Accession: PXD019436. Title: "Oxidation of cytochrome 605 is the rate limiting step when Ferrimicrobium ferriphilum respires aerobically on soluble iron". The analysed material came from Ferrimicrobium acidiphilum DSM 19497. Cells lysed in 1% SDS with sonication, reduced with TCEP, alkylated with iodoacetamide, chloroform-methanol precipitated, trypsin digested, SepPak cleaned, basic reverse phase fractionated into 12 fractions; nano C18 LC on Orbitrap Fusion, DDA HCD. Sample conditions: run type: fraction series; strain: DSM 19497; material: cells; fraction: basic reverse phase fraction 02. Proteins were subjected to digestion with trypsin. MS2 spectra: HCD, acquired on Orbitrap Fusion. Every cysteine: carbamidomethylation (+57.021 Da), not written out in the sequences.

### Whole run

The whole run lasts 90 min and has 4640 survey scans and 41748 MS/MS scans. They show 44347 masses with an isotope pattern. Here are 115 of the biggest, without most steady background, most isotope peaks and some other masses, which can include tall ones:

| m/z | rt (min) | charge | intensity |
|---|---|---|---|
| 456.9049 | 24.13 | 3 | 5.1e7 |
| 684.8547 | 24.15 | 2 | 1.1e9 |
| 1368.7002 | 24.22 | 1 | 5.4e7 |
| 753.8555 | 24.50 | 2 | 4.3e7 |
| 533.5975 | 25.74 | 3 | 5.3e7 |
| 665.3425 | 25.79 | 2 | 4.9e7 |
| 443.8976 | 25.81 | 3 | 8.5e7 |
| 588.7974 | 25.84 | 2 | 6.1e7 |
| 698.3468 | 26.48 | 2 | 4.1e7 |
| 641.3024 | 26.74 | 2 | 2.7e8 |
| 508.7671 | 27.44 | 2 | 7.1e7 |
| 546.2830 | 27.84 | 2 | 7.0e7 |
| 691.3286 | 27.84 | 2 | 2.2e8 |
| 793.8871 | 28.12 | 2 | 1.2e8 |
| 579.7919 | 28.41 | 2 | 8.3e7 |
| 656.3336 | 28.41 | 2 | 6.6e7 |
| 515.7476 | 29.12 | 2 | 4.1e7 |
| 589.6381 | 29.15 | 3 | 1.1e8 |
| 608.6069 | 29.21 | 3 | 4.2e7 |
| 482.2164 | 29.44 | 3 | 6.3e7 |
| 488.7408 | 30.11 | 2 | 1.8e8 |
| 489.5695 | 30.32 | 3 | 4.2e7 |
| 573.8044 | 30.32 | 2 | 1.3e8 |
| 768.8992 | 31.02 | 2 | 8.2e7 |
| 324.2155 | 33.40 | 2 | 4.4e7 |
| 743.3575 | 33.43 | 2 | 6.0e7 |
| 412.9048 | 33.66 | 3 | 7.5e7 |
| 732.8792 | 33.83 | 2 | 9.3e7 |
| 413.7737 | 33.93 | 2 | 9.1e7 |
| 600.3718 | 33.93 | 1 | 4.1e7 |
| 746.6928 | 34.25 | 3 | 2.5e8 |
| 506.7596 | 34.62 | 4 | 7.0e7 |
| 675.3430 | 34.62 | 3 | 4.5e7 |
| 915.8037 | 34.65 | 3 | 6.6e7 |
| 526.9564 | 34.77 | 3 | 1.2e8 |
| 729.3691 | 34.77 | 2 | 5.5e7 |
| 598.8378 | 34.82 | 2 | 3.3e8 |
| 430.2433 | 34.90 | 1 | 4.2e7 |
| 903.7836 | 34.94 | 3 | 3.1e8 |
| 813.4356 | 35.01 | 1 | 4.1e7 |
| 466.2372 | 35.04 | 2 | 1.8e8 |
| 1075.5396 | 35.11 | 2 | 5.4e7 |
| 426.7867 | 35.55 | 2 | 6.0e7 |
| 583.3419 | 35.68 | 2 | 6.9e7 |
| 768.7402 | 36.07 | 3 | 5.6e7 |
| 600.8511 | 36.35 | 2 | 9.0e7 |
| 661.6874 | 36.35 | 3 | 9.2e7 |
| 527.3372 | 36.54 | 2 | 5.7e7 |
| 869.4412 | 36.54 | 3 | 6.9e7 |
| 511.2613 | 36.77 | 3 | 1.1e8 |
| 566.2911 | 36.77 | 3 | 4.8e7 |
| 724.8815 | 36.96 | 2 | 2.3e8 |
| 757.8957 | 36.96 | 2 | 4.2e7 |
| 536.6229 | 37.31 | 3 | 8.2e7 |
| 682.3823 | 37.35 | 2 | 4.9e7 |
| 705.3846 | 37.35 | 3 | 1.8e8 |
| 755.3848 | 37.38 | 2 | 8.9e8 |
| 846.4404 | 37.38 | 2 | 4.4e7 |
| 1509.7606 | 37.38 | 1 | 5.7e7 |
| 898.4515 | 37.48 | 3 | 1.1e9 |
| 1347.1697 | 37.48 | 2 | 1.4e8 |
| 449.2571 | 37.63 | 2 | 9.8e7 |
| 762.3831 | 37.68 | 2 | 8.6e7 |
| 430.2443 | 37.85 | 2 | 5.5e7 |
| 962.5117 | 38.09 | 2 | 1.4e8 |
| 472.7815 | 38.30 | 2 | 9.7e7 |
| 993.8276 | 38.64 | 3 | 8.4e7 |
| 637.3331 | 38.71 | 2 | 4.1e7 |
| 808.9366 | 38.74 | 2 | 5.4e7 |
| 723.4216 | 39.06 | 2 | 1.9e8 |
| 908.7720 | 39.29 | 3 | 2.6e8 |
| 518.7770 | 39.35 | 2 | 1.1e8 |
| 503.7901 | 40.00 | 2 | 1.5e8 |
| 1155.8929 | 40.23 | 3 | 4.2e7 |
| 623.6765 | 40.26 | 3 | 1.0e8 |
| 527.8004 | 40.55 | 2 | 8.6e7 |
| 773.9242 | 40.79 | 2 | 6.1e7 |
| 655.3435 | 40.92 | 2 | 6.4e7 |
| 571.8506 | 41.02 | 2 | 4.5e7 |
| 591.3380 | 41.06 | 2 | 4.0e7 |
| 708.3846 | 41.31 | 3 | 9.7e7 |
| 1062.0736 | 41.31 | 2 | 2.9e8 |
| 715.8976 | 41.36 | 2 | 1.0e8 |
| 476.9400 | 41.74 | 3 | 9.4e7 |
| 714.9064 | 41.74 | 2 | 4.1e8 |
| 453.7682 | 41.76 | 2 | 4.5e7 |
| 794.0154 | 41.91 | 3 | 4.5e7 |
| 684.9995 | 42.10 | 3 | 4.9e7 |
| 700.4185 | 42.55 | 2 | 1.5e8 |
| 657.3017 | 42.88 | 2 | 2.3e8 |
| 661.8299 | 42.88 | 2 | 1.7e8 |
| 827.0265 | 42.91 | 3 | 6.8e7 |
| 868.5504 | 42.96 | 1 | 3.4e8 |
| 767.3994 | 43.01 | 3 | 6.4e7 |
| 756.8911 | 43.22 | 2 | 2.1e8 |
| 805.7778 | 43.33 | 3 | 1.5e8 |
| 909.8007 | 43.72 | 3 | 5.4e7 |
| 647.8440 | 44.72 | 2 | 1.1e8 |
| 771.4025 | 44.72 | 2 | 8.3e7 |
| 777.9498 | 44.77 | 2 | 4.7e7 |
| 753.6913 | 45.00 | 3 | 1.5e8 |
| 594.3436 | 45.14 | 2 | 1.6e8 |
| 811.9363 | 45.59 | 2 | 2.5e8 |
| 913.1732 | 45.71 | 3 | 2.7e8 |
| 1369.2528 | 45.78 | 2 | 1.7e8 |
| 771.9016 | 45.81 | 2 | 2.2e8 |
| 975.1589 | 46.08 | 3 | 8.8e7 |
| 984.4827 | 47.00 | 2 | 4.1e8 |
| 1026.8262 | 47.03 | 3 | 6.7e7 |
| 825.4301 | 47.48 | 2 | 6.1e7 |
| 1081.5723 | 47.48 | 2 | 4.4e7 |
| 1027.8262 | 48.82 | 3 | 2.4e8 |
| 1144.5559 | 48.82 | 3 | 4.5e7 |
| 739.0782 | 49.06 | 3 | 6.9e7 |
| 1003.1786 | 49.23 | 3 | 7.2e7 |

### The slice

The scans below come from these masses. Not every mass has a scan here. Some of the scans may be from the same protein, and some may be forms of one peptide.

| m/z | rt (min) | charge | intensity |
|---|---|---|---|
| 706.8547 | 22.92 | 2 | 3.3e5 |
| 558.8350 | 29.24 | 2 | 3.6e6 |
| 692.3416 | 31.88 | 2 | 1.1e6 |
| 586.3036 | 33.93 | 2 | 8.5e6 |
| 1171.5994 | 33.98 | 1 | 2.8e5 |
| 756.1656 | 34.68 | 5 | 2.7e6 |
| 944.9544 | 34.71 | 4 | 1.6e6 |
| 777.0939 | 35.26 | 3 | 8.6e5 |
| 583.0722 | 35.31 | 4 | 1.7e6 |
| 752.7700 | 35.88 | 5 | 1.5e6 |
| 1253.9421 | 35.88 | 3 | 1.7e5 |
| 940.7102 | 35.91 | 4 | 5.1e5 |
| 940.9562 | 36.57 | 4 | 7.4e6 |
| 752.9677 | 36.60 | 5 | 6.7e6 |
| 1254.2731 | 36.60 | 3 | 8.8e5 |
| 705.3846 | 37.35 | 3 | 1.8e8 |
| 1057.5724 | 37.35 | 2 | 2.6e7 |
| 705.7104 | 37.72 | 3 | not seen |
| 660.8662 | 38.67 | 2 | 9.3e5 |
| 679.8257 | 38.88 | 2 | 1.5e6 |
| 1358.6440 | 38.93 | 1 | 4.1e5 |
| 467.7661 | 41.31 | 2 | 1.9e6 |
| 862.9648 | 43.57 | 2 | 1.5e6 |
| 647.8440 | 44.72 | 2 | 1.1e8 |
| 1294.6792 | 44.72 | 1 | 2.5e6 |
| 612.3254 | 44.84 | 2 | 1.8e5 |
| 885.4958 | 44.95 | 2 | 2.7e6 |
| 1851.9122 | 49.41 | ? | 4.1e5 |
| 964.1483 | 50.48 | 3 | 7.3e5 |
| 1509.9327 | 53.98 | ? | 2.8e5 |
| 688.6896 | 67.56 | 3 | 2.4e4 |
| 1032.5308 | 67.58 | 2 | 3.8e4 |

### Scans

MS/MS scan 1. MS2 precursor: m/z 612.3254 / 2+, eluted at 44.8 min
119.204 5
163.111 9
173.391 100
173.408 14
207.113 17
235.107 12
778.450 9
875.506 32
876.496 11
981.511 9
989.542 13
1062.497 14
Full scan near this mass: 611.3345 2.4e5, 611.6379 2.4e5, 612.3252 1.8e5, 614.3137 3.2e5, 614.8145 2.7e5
Fragment matches:
207.113  a2
235.107  b2
778.450  y6
875.506  y7
989.542  y8
Peptide call: SFNPTELIFR (prob. 0.90)
Source protein: Membrane transport protein mmpL8 (mmpL8, A0A0D8FY34)

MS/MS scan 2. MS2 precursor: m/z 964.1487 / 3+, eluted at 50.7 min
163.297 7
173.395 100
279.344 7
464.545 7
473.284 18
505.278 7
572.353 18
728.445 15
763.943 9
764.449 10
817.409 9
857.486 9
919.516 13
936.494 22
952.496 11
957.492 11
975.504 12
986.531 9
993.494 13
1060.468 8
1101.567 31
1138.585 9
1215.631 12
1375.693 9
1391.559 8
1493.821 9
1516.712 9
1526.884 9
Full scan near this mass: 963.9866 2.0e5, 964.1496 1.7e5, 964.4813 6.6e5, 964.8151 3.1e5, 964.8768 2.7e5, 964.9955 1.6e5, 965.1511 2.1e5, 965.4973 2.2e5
Fragment matches:
473.284  y4
572.353  y5
728.445  y7
857.486  y8
957.492  b10-H2O
975.504  b10
986.531  y9
1101.567  y10
Peptide call: FGPVLTAMGTPFGVDGEIDEEGVVNLAR (prob. 0.90)
Source protein: 4-hydroxy-tetrahydrodipicolinate synthase (dapA1, A0A0D8FWS0)

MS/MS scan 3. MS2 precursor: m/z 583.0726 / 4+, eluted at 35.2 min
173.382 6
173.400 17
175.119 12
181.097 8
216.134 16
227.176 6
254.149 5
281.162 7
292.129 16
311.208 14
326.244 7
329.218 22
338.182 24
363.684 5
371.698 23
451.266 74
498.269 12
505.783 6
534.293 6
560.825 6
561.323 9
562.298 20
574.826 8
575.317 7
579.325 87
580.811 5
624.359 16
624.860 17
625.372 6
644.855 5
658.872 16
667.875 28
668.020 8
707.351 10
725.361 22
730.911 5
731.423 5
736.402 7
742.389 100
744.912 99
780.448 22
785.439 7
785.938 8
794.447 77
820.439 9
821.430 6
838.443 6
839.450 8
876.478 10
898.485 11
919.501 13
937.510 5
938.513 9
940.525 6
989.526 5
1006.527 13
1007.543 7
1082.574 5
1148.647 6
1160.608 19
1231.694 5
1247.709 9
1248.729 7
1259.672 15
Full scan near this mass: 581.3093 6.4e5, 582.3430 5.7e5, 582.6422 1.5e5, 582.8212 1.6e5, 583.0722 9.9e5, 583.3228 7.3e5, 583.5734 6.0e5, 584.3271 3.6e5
Fragment matches:
175.119  y1
216.134  b2
254.149  int. PGV
292.129  int. YQ
311.208  b3-H2O
329.218  b3
338.182  y2
371.698  y5^2+
451.266  y3
498.269  y8^2+
562.298  y4-NH3
574.826  b11^2+
579.325  y4
624.359  b12^2+
624.860  b12^2+ 13C
658.872  b13-H2O^2+
667.875  b13^2+
725.361  y5-NH3
736.402  b15-NH3^2+
742.389  y5
744.912  b15^2+
785.439  b16-H2O^2+
785.938  b16-NH3^2+
794.447  b16^2+
1148.647  b11
1247.709  b12
Peptide call: SKLPGVSTQHIVSPGVYQLYR (prob. 0.99)
Source protein: Membrane transport protein mmpL8 (mmpL8, A0A0D8FY34)

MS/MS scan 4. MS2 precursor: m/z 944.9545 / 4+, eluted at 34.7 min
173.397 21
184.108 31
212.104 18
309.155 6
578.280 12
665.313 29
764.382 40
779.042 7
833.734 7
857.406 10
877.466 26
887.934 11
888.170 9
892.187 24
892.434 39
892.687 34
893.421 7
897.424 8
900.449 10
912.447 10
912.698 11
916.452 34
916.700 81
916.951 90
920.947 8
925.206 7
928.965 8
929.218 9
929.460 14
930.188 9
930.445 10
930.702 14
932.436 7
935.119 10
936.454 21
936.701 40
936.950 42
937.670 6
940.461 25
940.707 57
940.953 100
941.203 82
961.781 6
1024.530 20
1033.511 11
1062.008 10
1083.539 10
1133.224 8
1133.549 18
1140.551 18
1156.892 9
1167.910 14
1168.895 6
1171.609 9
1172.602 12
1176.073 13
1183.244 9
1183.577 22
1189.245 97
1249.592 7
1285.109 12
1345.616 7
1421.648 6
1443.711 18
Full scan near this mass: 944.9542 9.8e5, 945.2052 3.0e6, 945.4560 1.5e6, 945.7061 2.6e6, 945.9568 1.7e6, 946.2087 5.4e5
Fragment matches:
184.108  a2
212.104  b2
309.155  b3
578.280  y6
665.313  y7
764.382  y8
877.466  y9
892.187  y35^4+
892.434  y35^4+ 13C
892.687  y35^4+ 13C2
916.452  y36^4+
916.700  y36^4+ 13C
916.951  y36^4+ 13C2
928.965  parent-CH4SO^4+
929.218  parent-CH4SO^4+ 13C
929.460  parent-CH4SO^4+ 13C2
940.707  parent-NH3^4+
940.953  b19-NH3^2+
1024.530  y10
1083.539  y21^2+
1133.224  y33^3+
1133.549  y33^3+ 13C
1140.551  y22^2+
1156.892  y34^3+
1171.609  y11
1176.073  y23^2+
1189.245  y35^3+
1249.592  y24^2+
1285.109  y25^2+
1443.711  y14
Peptide call: NPPAGSYHLGTIAM(+15.99)ANTGKPHSN(+0.98)GSQFFIVSGTSGEK (prob. 0.75) / NPPAGSYHLGTIAM(+15.99)ANTGKPHSNGSQ(+0.98)FFIVSGTSGEK (prob. 0.05)
Source protein: Peptidyl-prolyl cis-trans isomerase (cypB, A0A0D8FTG1), if the peptide is right

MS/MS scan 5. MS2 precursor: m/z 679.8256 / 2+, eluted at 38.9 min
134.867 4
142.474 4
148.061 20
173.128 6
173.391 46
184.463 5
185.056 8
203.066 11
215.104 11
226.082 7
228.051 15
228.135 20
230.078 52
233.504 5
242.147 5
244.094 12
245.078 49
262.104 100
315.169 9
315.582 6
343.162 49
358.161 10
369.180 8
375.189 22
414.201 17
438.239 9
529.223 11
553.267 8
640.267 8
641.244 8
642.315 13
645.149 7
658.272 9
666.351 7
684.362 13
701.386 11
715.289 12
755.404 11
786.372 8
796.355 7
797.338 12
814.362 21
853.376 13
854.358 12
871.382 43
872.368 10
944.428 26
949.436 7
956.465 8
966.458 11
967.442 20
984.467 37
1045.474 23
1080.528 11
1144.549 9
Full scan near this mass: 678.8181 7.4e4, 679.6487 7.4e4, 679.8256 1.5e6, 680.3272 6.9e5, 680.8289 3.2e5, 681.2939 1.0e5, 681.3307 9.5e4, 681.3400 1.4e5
Fragment matches:
148.061  y1
228.135  int. NL
230.078  b2
244.094  y2-H2O
245.078  y2-NH3
262.104  y2
315.169  a3
343.162  b3
358.161  y3-NH3
375.189  y3
414.201  b4
529.223  b5
641.244  b6-NH3
658.272  b6
684.362  y7-NH3
701.386  y7
715.289  b7
796.355  b8-H2O
797.338  b8-NH3
814.362  b8
853.376  b9-H2O
854.358  b9-NH3
871.382  b9
966.458  b10-H2O
967.442  b10-NH3
984.467  b10
1080.528  b11-NH3
Peptide call: DNLADEGVGLINE (prob. 0.99)
Source protein: 4-hydroxy-tetrahydrodipicolinate synthase (dapA1, A0A0D8FWS0)

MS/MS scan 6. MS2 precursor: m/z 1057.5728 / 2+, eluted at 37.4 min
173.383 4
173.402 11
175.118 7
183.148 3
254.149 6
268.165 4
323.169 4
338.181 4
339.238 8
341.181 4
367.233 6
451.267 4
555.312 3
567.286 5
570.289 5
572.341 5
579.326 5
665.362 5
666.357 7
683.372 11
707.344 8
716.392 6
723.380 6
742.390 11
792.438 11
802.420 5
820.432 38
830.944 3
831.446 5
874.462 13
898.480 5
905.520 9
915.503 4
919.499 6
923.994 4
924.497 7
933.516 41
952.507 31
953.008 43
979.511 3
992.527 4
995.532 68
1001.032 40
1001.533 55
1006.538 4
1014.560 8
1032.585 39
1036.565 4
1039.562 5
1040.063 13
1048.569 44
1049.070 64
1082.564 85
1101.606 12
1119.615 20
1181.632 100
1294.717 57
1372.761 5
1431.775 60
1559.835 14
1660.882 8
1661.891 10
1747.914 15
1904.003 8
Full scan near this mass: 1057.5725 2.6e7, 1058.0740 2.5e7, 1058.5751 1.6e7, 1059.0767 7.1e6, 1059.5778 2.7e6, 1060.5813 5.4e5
Against scan 3, this peptide measures about 215.13 Da lighter. Recurring here: scan 3's y1, y2, y3, y4 and y5. Shifted by that mass: scan 3's b11 to 933.516 (b9 here), b12 to 1032.585 (b10 here).
Fragment matches:
175.118  y1
183.148  a2
254.149  int. PGV
268.165  b3
338.181  y2
339.238  a4
341.181  int. PGVS
367.233  b4
451.267  y3
555.312  b6
570.289  int. PGVSTQ
579.326  y4
665.362  b7-H2O
683.372  b7
716.392  y12^2+
742.390  y5
792.438  a8
802.420  b8-H2O
820.432  b8
830.944  y14^2+
831.446  y14^2+ 13C
874.462  y15^2+
898.480  y7
905.520  a9
915.503  b9-H2O
923.994  y16^2+
924.497  y16^2+ 13C
933.516  b9
952.507  y17^2+
953.008  y17^2+ 13C
992.527  y18-NH3^2+
995.532  y8
1001.032  y18^2+
1001.533  y18^2+ 13C
1032.585  b10
1048.569  parent-H2O^2+
1049.070  parent-NH3^2+
1082.564  y9
1101.606  b11-H2O
1119.615  b11
1181.632  y10
1294.717  y11
1372.761  b14
1431.775  y12
1559.835  y13
1660.882  y14
1661.891  y14 13C
1747.914  y15
1904.003  y17
Peptide call: LPGVSTQHIVSPGVYQLYR (prob. 0.99)
Source protein: Membrane transport protein mmpL8 (mmpL8, A0A0D8FY34)

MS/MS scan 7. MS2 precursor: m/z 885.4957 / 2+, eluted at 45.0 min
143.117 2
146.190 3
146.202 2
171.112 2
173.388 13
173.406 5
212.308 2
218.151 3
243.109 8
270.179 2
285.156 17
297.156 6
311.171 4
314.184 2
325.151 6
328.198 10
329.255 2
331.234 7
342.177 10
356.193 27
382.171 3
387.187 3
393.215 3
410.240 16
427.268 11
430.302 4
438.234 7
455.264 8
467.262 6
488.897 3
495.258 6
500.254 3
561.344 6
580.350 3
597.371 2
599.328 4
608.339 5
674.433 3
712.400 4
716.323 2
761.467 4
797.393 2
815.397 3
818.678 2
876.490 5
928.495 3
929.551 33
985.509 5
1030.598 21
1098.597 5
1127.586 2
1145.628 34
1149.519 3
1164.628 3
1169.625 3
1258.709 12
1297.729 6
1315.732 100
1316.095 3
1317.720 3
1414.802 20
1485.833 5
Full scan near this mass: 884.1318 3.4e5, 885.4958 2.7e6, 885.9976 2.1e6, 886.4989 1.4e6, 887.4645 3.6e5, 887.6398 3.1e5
Fragment matches:
143.117  a2
171.112  b2
218.151  y2
243.109  int. GNA
270.179  int. VGL
285.156  b3
328.198  a4
331.234  y3
342.177  int. GNAV
356.193  b4
387.187  int. GLDT
427.268  a5
430.302  y4
438.234  b5-NH3
455.264  b5
495.258  b6-NH3
500.254  int. PASLM
561.344  y5
599.328  int. PASLMV
608.339  b7-NH3
674.433  y6
761.467  y7
876.490  parent-H2O^2+
929.551  y9
1030.598  y10
1145.628  y11
1258.709  y12
1297.729  y13-H2O
1315.732  y13
1414.802  y14
1485.833  y15
Peptide call: LGNAVGLDTPASLMVLAK (prob. 0.99)
Source protein: Aerobic cobaltochelatase subunit CobN (cobN, A0A0D8FQX3)

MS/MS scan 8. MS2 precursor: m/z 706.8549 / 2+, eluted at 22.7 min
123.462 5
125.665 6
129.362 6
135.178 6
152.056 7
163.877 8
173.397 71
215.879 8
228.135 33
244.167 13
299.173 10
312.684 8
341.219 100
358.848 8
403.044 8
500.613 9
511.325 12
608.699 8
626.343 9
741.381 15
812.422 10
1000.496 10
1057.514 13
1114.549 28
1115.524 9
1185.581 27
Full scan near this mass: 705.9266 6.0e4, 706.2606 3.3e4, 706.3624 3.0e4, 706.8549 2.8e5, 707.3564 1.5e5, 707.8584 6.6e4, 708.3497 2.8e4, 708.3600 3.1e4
Fragment matches:
228.135  b2
244.167  y2
299.173  b3
341.219  y3
511.325  y5
626.343  y6
741.381  y7
812.422  y8
1000.496  y10
1057.514  y11
1114.549  y12
1185.581  y13
Peptide call: INAGGSTAN(+0.98)N(+0.98)GIPPK (prob. 0.99)
Source protein: Peptidyl-prolyl cis-trans isomerase (cypB, A0A0D8FTG1)

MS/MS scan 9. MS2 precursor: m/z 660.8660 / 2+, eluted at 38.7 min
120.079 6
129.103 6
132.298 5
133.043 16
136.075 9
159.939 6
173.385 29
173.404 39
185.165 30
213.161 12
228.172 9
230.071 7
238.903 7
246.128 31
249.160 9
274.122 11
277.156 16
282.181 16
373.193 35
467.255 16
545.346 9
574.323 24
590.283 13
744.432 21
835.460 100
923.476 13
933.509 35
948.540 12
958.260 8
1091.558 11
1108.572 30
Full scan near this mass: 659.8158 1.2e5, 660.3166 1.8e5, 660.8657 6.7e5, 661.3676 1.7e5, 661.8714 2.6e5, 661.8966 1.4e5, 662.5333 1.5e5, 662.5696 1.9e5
Fragment matches:
129.103  y1-H2O
133.043  imm. C(cam)
136.075  imm. Y
185.165  a2
213.161  b2
228.172  y2-H2O
246.128  int. CI-CO
274.122  int. CI
373.193  b3
590.283  int. PYSIE
835.460  y7
948.540  y8
1091.558  y9-NH3
1108.572  y9
Peptide call: LVCIPYSIEVK (prob. 0.90)
Source protein: Uncharacterized protein (FEAC_06900, A0A0D8FWR4)

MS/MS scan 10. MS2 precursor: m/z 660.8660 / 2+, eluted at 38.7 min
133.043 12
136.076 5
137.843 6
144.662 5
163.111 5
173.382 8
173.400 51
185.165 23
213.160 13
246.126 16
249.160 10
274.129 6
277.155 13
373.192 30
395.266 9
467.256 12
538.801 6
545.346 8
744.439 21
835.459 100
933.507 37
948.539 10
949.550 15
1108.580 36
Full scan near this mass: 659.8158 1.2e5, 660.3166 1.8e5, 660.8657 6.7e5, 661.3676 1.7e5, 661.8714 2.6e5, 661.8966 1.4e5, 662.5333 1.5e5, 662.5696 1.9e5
The same precursor as scan 9 and at about the same time. Recurring here: scan 9's b2, b3, y7, y8 and y9.
Fragment matches:
133.043  imm. C(cam)
136.076  imm. Y
185.165  a2
213.160  b2
373.192  b3
835.459  y7
948.539  y8
1108.580  y9
Peptide call: LVCIPYSIEVK (prob. 0.90)
Source protein: Uncharacterized protein (FEAC_06900, A0A0D8FWR4)

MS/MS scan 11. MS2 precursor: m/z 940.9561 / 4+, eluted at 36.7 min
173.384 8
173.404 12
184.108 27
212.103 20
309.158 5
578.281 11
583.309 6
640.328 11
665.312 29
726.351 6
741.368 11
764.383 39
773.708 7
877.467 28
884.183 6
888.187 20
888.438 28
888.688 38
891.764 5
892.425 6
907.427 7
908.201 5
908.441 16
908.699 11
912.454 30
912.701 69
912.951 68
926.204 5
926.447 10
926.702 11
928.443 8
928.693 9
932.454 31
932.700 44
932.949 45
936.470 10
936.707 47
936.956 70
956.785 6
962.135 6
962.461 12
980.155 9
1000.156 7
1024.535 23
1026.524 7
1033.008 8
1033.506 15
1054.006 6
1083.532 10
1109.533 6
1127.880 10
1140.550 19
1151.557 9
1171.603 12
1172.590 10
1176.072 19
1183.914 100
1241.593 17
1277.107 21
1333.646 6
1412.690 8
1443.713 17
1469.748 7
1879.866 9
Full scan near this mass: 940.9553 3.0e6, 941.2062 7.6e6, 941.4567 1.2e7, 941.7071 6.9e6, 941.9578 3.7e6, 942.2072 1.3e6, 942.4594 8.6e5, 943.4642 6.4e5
Fragment matches:
184.108  a2
212.103  b2
309.158  b3
578.281  y6
640.328  b13^2+
665.312  y7
741.368  b15^2+
764.383  y8
877.467  y9
888.187  y35^4+
888.438  y35^4+ 13C
888.688  y35^4+ 13C2
912.454  y36^4+
912.701  y36^4+ 13C
912.951  y36^4+ 13C2
932.949  b19-NH3^2+
936.707  parent-NH3^4+
936.956  parent-NH3^4+ 13C
1024.535  y10
1033.008  y20^2+
1033.506  y20^2+ 13C
1083.532  y21^2+
1127.880  y33^3+
1140.550  y22^2+
1151.557  y34^3+
1171.603  y11
1176.072  y23^2+
1183.914  y35^3+
1241.593  y24^2+
1277.107  y25^2+
1333.646  y26^2+
1412.690  y28^2+
1443.713  y14
Peptide call: NPPAGSYHLGTIAMANTGKPHSN(+0.98)GSQFFIVSGTSGEK (prob. 0.85)
Source protein: Peptidyl-prolyl cis-trans isomerase (cypB, A0A0D8FTG1)

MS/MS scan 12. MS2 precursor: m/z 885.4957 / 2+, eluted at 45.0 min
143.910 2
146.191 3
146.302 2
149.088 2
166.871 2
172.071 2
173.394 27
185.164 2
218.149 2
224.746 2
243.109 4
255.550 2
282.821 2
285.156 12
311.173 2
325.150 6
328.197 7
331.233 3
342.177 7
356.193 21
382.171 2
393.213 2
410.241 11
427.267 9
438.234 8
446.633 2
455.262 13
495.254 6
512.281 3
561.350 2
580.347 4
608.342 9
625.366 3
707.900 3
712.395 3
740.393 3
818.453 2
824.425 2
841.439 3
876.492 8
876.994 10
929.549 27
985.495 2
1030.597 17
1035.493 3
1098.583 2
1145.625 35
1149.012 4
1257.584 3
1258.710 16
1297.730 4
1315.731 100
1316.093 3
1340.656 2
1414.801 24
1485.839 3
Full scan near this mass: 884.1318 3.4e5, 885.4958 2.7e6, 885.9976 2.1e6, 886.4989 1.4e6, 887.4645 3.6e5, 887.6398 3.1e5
Same precursor as scan 7 and at about the same time. Shared peaks include scan 7's y5, y9, y10, y11, y12, y13, y14 and y15.
Fragment matches:
172.071  int. GN
218.149  y2
243.109  int. GNA
285.156  b3
328.197  a4
331.233  y3
342.177  int. GNAV
356.193  b4
427.267  a5
438.234  b5-NH3
455.262  b5
495.254  b6-NH3
512.281  b6
561.350  y5
608.342  b7-NH3
625.366  b7
707.900  y14^2+
712.395  a8
740.393  b8
824.425  b9-NH3
841.439  b9
876.492  parent-H2O^2+
876.994  parent-H2O^2+ 13C
929.549  y9
1030.597  y10
1145.625  y11
1258.710  y12
1297.730  y13-H2O
1315.731  y13
1414.801  y14
1485.839  y15
Peptide call: LGNAVGLDTPASLMVLAK (prob. 0.99)
Source protein: Aerobic cobaltochelatase subunit CobN (cobN, A0A0D8FQX3)

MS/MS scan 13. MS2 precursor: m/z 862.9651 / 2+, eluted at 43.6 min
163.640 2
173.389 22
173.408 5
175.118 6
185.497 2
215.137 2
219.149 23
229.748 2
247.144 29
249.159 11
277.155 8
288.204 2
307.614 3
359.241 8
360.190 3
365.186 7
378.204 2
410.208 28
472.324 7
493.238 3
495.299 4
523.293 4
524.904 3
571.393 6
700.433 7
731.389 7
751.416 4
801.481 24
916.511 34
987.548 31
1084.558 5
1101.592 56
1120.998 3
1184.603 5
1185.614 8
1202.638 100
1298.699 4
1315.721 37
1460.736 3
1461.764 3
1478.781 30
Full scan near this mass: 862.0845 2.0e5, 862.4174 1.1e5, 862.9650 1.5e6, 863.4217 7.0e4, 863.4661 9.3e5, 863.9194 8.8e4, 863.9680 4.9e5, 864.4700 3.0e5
Fragment matches:
175.118  y1
215.137  int. LT
219.149  a2
247.144  b2
249.159  int. YL-CO
277.155  int. YL
288.204  y2
359.241  y3
360.190  int. YLT-H2O
378.204  int. YLT
410.208  b3
472.324  y4
495.299  a4
523.293  b4
571.393  y5
700.433  y6
731.389  y13-NH3^2+
801.481  y7
916.511  y8
987.548  y9
1084.558  y10-NH3
1101.592  y10
1185.614  y11-NH3
1202.638  y11
1298.699  y12-NH3
1315.721  y12
1461.764  y13-NH3
1478.781  y13
Peptide call: FVYLTNADTEVLALR (prob. 0.99)
Source protein: Aerobic cobaltochelatase subunit CobN (cobN, A0A0D8FQX3)

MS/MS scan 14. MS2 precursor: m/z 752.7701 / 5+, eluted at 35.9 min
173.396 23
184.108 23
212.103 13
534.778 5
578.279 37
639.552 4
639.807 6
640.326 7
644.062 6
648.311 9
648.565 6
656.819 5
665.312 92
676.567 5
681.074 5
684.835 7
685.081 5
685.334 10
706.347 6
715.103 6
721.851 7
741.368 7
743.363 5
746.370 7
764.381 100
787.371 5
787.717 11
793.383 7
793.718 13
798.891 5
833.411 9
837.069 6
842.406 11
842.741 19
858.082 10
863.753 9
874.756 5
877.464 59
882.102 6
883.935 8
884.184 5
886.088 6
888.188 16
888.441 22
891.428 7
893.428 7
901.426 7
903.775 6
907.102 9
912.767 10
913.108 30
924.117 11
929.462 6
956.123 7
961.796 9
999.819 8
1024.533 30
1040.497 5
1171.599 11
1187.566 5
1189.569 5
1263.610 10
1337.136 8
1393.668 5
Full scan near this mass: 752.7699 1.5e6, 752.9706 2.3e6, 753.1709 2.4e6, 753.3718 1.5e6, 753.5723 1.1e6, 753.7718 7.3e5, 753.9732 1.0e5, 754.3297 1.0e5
Against scan 11, this peptide measures about 0.98 Da lighter. Recurring here: scan 11's b13^2+, b15^2+, y6, y7, y8, y9, y10 and y11.
Fragment matches:
184.108  a2
212.103  b2
578.279  y6
640.326  b13^2+
665.312  y7
685.334  y13-NH3^2+
741.368  b15^2+
746.370  y8-H2O
764.381  y8
863.753  b26^3+
877.464  y9
891.428  y17^2+
912.767  b27^3+
913.108  b27^3+ 13C
961.796  b28^3+
1024.533  y10
1171.599  y11
1187.566  b24^2+
1393.668  b14-NH3
Peptide call: NPPAGSYHLGTIAMANTGKPHSNGSQFFIVSGTSGEK (prob. 0.90)
Source protein: Peptidyl-prolyl cis-trans isomerase (cypB, A0A0D8FTG1)

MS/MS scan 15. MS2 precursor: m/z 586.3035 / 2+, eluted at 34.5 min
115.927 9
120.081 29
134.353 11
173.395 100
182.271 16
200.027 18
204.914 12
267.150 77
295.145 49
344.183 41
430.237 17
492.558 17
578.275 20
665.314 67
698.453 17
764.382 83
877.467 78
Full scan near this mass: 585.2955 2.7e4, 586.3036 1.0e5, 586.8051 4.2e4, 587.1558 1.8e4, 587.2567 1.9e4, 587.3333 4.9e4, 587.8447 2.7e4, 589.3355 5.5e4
Relative to scan 14, this peptide measures about 2588.22 Da lighter. Recurring here: scan 14's y6, y7, y8 and y9.
Fragment matches:
120.081  imm. F
267.150  a2
295.145  b2
578.275  y6
665.314  y7
764.382  y8
877.467  y9
Peptide call: FFIVSGTSGEK (prob. 0.90)
Source protein: Peptidyl-prolyl cis-trans isomerase (cypB, A0A0D8FTG1)

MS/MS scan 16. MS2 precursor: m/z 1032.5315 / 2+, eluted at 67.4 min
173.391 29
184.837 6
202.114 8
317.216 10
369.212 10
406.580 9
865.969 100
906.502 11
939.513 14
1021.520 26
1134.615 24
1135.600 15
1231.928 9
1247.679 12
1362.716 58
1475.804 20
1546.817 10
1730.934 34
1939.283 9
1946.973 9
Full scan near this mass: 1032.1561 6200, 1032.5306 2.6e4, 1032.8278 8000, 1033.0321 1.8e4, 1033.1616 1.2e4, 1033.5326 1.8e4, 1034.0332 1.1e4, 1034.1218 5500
Fragment matches:
317.216  y3
369.212  int. PSAI
865.969  y16^2+
906.502  y8
939.513  y17^2+
1021.520  y9
1134.615  y10
1247.679  y11
1362.716  y12
1475.804  y13
1546.817  y14
1730.934  y16
Peptide call: DAFPSAIDLLDEAFELVAK (prob. 0.99)
Source protein: Aerobic cobaltochelatase subunit CobN (cobN, A0A0D8FQX3)

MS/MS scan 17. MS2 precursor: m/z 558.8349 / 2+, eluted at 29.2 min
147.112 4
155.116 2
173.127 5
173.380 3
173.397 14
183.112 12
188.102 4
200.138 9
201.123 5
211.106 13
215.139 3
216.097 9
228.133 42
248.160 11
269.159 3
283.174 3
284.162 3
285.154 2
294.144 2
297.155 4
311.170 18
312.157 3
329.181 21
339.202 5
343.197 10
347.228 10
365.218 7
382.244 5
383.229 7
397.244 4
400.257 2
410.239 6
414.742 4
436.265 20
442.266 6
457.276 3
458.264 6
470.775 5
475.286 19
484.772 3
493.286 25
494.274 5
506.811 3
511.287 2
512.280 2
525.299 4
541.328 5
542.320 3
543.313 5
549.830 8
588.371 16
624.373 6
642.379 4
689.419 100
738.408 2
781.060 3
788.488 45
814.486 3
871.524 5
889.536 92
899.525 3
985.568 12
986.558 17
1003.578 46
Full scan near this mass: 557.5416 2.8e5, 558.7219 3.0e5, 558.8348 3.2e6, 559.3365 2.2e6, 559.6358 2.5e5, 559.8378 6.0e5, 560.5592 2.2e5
Fragment matches:
147.112  y1
173.127  int. TV-CO
183.112  int. TV-H2O
188.102  int. NT-CO
200.138  a2
201.123  int. TV
211.106  b2-NH3
215.139  int. TI
216.097  int. NT
228.133  b2
248.160  y2
311.170  b3-H2O
312.157  b3-NH3
329.181  b3
343.197  int. TIQ
347.228  y3
410.239  b4-H2O
436.265  y8-H2O^2+
442.266  int. VTIQ
457.276  y4-H2O
458.264  y4-NH3
475.286  y4
493.286  y9-H2O^2+
511.287  b5-H2O
549.830  parent-H2O^2+
588.371  y5
624.373  b6-H2O
642.379  b6
689.419  y6
788.488  y7
871.524  y8-H2O
889.536  y8
985.568  y9-H2O
986.558  y9-NH3
1003.578  y9
Peptide call: INTVTIQVTK (prob. 0.99)
Source protein: Peptidyl-prolyl cis-trans isomerase (cypB, A0A0D8FTG1)

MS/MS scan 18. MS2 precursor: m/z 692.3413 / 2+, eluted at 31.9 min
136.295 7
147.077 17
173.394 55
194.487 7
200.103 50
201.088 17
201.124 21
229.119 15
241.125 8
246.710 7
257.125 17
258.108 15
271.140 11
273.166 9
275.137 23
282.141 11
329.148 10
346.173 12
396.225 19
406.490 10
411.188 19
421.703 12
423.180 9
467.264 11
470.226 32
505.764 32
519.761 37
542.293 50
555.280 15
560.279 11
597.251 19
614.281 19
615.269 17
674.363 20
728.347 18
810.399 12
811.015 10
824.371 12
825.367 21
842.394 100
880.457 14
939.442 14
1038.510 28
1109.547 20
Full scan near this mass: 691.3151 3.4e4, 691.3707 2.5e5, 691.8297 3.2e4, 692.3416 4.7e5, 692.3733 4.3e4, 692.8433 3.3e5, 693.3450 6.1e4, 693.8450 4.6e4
Fragment matches:
147.077  y2
200.103  int. AQ
201.088  int. AE
201.124  a2
229.119  b2
257.125  y3-H2O
258.108  y3-NH3
271.140  int. AQA
275.137  y3
329.148  y4-NH3
346.173  y4
396.225  int. PVAQ
411.188  b4-H2O
467.264  int. PVAQA
542.293  y6
597.251  b6-H2O
615.269  b6
728.347  b7
824.371  b8-H2O
825.367  b8-NH3
842.394  b8
880.457  y9-H2O
939.442  b9
1038.510  b10
1109.547  b11
Peptide call: EVAEGELNPVAQAG (prob. 0.99)
Source protein: Aerobic cobaltochelatase subunit CobN (cobN, A0A0D8FQX3)

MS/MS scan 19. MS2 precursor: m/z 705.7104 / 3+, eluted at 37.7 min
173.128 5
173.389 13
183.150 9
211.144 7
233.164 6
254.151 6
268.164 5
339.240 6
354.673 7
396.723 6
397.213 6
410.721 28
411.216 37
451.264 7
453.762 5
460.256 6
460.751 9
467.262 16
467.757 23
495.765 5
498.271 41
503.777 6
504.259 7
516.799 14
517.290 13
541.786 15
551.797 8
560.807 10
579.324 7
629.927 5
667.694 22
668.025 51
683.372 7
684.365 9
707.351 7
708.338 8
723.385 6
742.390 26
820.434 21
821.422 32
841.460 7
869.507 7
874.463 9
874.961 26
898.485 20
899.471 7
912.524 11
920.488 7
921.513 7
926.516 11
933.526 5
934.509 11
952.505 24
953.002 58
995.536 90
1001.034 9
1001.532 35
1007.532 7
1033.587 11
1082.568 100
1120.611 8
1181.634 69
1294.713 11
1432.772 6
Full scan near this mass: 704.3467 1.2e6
Against scan 6, the neutral mass is about 0.98 Da heavier. Shared peaks include scan 6's y3, y4, y5, y7, y8, y9, y10 and y11. Moved by the same mass: scan 6's b7 to 684.365, b8 to 821.422, b9 to 934.509, b10 to 1033.587, b11 to 1120.611.
Fragment matches:
183.150  a2
211.144  b2
254.151  int. PGV
268.164  b3
411.216  b8^2+
451.264  y3
467.757  b9^2+
498.271  y8^2+
517.290  b10^2+
541.786  y9^2+
551.797  b11-H2O^2+
560.807  b11^2+
579.324  y4
668.025  y18^3+
684.365  b7
742.390  y5
821.422  b8
841.460  y6
874.961  y15^2+
898.485  y7
934.509  b9
953.002  y17^2+
995.536  y8
1001.532  y18^2+
1033.587  b10
1082.568  y9
1120.611  b11
1181.634  y10
1294.713  y11
Peptide call: LPGVSTQ(+0.98)HIVSPGVYQLYR (prob. 0.75)
Source protein: Membrane transport protein mmpL8 (mmpL8, A0A0D8FY34), if the peptide is right

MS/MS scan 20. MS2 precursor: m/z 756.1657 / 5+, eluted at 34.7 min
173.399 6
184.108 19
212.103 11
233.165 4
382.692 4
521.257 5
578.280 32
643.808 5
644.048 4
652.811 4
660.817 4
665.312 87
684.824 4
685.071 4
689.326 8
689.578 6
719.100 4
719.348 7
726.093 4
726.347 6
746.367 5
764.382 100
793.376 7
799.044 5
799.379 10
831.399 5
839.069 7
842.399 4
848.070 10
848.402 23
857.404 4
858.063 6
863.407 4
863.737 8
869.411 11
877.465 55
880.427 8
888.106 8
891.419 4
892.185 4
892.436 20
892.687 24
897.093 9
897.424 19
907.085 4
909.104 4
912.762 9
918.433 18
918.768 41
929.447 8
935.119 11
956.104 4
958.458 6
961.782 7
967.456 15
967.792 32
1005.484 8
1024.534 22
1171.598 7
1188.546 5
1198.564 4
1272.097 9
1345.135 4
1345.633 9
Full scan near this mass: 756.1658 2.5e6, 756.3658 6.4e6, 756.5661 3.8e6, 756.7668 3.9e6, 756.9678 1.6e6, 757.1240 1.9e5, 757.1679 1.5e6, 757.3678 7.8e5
Fragment matches:
184.108  a2
212.103  b2
382.692  y8^2+
521.257  y5
578.280  y6
665.312  y7
746.367  y8-H2O
764.382  y8
848.402  b17-NH3^2+
869.411  b26^3+
877.465  y9
918.433  b27^3+
918.768  b27^3+ 13C
967.456  b28^3+
967.792  b28^3+ 13C
1024.534  y10
1171.598  y11
Peptide call: NPPAGSYHLGTIAM(+15.99)ANTGKPHSN(+0.98)GSQFFIVSGTSGEK (prob. 0.15) / NPPAGSYHLGTIAM(+15.99)AN(+0.98)TGKPHSNGSQFFIVSGTSGEK (prob. 0.15)
Source protein: Peptidyl-prolyl cis-trans isomerase (cypB, A0A0D8FTG1), if the peptide is right

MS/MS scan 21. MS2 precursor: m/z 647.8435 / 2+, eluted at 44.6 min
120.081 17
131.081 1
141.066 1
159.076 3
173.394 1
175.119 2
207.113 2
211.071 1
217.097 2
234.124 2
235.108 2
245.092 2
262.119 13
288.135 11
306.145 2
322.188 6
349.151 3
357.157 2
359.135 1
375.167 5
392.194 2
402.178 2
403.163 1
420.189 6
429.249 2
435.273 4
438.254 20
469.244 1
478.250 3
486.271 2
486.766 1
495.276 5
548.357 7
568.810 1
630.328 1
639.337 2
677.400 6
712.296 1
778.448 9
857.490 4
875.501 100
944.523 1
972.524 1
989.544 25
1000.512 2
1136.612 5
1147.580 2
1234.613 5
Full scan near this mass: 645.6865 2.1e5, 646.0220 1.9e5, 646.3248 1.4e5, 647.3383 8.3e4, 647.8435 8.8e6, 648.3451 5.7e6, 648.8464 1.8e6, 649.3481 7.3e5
Against scan 1, the neutral mass is about 71.04 Da heavier. Recurring here: that scan's y6, y7 and y8. Moved by the same mass: scan 1's b2 to 306.145 (b3 here).
Fragment matches:
120.081  imm. F
131.081  a2
141.066  b2-H2O
159.076  b2
175.119  y1
207.113  int. SF-CO
217.097  int. SF-H2O
234.124  int. FN-CO
235.108  int. SF
262.119  int. FN
288.135  b3-H2O
306.145  b3
322.188  y2
349.151  int. SFN
392.194  a4
402.178  b4-H2O
403.163  b4-NH3
420.189  b4
429.249  y7-H2O^2+
435.273  y3
438.254  y7^2+
486.271  y8-H2O^2+
486.766  y8-NH3^2+
495.276  y8^2+
548.357  y4
568.810  y9^2+
639.337  parent-NH3^2+
677.400  y5
778.448  y6
857.490  y7-H2O
875.501  y7
972.524  y8-NH3
989.544  y8
1136.612  y9
Peptide call: ASFNPTELIFR (prob. 0.99)
Source protein: Membrane transport protein mmpL8 (mmpL8, A0A0D8FY34)

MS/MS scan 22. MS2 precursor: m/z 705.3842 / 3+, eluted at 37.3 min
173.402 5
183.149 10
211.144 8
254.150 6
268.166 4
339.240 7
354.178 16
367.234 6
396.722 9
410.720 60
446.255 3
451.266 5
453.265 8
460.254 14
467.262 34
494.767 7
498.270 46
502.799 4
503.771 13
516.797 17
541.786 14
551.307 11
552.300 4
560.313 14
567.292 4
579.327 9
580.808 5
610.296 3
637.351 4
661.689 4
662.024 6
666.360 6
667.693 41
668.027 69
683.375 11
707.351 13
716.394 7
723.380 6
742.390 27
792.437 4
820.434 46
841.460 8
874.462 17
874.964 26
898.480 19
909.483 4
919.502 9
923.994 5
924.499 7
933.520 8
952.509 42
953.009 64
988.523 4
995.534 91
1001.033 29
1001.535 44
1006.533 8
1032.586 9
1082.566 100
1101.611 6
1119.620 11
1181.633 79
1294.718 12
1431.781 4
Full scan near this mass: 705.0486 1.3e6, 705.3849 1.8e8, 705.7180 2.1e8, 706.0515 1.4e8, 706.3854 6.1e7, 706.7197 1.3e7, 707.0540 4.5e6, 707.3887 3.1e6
Same neutral mass as scan 6, at another charge and at about the same time. Recurring here: that scan's y10, y11, y12, y12^2+, y15^2+, y16^2+, y17^2+ and y18^2+.
Fragment matches:
183.149  a2
211.144  b2
254.150  int. PGV
268.166  b3
339.240  a4
367.234  b4
410.720  b8^2+
451.266  y3
467.262  b9^2+
498.270  y8^2+
516.797  b10^2+
541.786  y9^2+
551.307  b11-H2O^2+
560.313  b11^2+
579.327  y4
637.351  b13^2+
667.693  y18^3+
668.027  y18^3+ 13C
683.375  b7
716.394  y12^2+
742.390  y5
792.437  a8
820.434  b8
841.460  y6
874.462  y15^2+
874.964  y15^2+ 13C
898.480  y7
923.994  y16^2+
924.499  y16^2+ 13C
933.520  b9
952.509  y17^2+
953.009  y17^2+ 13C
995.534  y8
1001.033  y18^2+
1001.535  y18^2+ 13C
1032.586  b10
1082.566  y9
1101.611  b11-H2O
1119.620  b11
1181.633  y10
1294.718  y11
1431.781  y12
Peptide call: LPGVSTQHIVSPGVYQLYR (prob. 0.99)
Source protein: Membrane transport protein mmpL8 (mmpL8, A0A0D8FY34)

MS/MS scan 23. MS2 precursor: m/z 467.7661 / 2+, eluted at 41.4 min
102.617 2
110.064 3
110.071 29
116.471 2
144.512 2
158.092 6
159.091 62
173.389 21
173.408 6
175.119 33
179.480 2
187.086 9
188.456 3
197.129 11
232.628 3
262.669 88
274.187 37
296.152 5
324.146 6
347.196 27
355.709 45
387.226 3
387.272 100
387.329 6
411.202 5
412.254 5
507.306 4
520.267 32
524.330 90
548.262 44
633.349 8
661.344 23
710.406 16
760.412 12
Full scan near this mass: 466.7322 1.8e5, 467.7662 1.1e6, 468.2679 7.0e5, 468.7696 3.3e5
Fragment matches:
110.071  imm. H
158.092  y1-NH3
159.091  imm. W
175.119  y1
197.129  a2
262.669  y4^2+
274.187  y2
296.152  int. WH-CO
324.146  int. WH
347.196  y5-NH3^2+
355.709  y5^2+
387.272  y3
411.202  b3
412.254  y6^2+
507.306  y4-NH3
520.267  a4
524.330  y4
548.262  b4
633.349  a5
661.344  b5
710.406  y5
760.412  b6
Peptide call: (-17.03)-QLWHLVR (prob. 0.99)
Source protein: 4-hydroxy-tetrahydrodipicolinate synthase (dapA1, A0A0D8FWS0)

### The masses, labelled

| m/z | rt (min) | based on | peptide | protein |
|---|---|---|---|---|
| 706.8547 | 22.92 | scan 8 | INAGGSTAN(+0.98)N(+0.98)GIPPK | cypB |
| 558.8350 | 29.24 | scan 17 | INTVTIQVTK | cypB |
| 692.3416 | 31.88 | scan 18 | EVAEGELNPVAQAG | cobN |
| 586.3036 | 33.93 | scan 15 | FFIVSGTSGEK | cypB |
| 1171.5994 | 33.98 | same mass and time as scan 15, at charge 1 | FFIVSGTSGEK | cypB |
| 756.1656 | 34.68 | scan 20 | NPPAGSYHLGTIAM(+15.99)ANTGKPHSN(+0.98)GSQFFIVSGTSGEK (only a guess) | cypB, if the peptide is right |
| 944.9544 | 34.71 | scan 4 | NPPAGSYHLGTIAM(+15.99)ANTGKPHSN(+0.98)GSQFFIVSGTSGEK (uncertain) | cypB, if the peptide is right |
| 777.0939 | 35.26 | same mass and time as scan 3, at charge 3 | SKLPGVSTQHIVSPGVYQLYR | mmpL8 |
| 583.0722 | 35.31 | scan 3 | SKLPGVSTQHIVSPGVYQLYR | mmpL8 |
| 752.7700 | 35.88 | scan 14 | NPPAGSYHLGTIAMANTGKPHSNGSQFFIVSGTSGEK | cypB |
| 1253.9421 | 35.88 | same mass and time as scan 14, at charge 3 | NPPAGSYHLGTIAMANTGKPHSNGSQFFIVSGTSGEK | cypB |
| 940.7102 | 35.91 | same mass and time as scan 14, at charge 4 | NPPAGSYHLGTIAMANTGKPHSNGSQFFIVSGTSGEK | cypB |
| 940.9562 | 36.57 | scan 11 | NPPAGSYHLGTIAMANTGKPHSN(+0.98)GSQFFIVSGTSGEK | cypB |
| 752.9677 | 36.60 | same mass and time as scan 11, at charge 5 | NPPAGSYHLGTIAMANTGKPHSN(+0.98)GSQFFIVSGTSGEK | cypB |
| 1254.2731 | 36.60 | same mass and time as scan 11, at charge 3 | NPPAGSYHLGTIAMANTGKPHSN(+0.98)GSQFFIVSGTSGEK | cypB |
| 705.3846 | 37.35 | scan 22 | LPGVSTQHIVSPGVYQLYR | mmpL8 |
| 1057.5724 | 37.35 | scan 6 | LPGVSTQHIVSPGVYQLYR | mmpL8 |
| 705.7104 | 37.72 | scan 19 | LPGVSTQ(+0.98)HIVSPGVYQLYR (uncertain) | mmpL8, if the peptide is right |
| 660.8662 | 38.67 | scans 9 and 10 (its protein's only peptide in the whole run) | LVCIPYSIEVK | Uncharacterized protein (A0A0D8FWR4) (rests on one peptide) |
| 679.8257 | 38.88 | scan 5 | DNLADEGVGLINE | dapA1 |
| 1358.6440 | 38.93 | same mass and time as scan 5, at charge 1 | DNLADEGVGLINE | dapA1 |
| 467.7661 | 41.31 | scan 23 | (-17.03)-QLWHLVR | dapA1 |
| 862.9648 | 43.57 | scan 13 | FVYLTNADTEVLALR | cobN |
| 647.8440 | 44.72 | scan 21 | ASFNPTELIFR | mmpL8 |
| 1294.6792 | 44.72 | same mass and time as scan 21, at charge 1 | ASFNPTELIFR | mmpL8 |
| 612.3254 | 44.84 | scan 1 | SFNPTELIFR | mmpL8 |
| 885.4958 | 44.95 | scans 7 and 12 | LGNAVGLDTPASLMVLAK | cobN |
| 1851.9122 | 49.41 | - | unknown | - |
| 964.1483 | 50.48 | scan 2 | FGPVLTAMGTPFGVDGEIDEEGVVNLAR | dapA1 |
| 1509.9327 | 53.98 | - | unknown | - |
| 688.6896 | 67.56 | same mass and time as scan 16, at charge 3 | DAFPSAIDLLDEAFELVAK | cobN |
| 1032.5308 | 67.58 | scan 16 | DAFPSAIDLLDEAFELVAK | cobN |

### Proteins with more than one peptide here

- Scans 1, 3, 6, 21 and 22: 4 peptides of Membrane transport protein mmpL8 (mmpL8, A0A0D8FY34). These scans cover residues 420-430 and 485-505 of its 782 residues. Scan 19 may belong here too.
- Scans 2, 5 and 23: 3 peptides of 4-hydroxy-tetrahydrodipicolinate synthase (dapA1, A0A0D8FWS0). These scans cover residues 5-32, 61-67 and 294-306 of its 306 residues.
- Scans 7, 12, 13, 16 and 18: 4 peptides of Aerobic cobaltochelatase subunit CobN (cobN, A0A0D8FQX3). These scans cover residues 4-18, 353-370 and 906-938 of its 1180 residues.
- Scans 8, 11, 14, 15 and 17: 4 peptides of Peptidyl-prolyl cis-trans isomerase (cypB, A0A0D8FTG1). These scans cover residues 178-214, 236-250 and 255-264 of its 264 residues. Scans 4 and 20 may belong here too.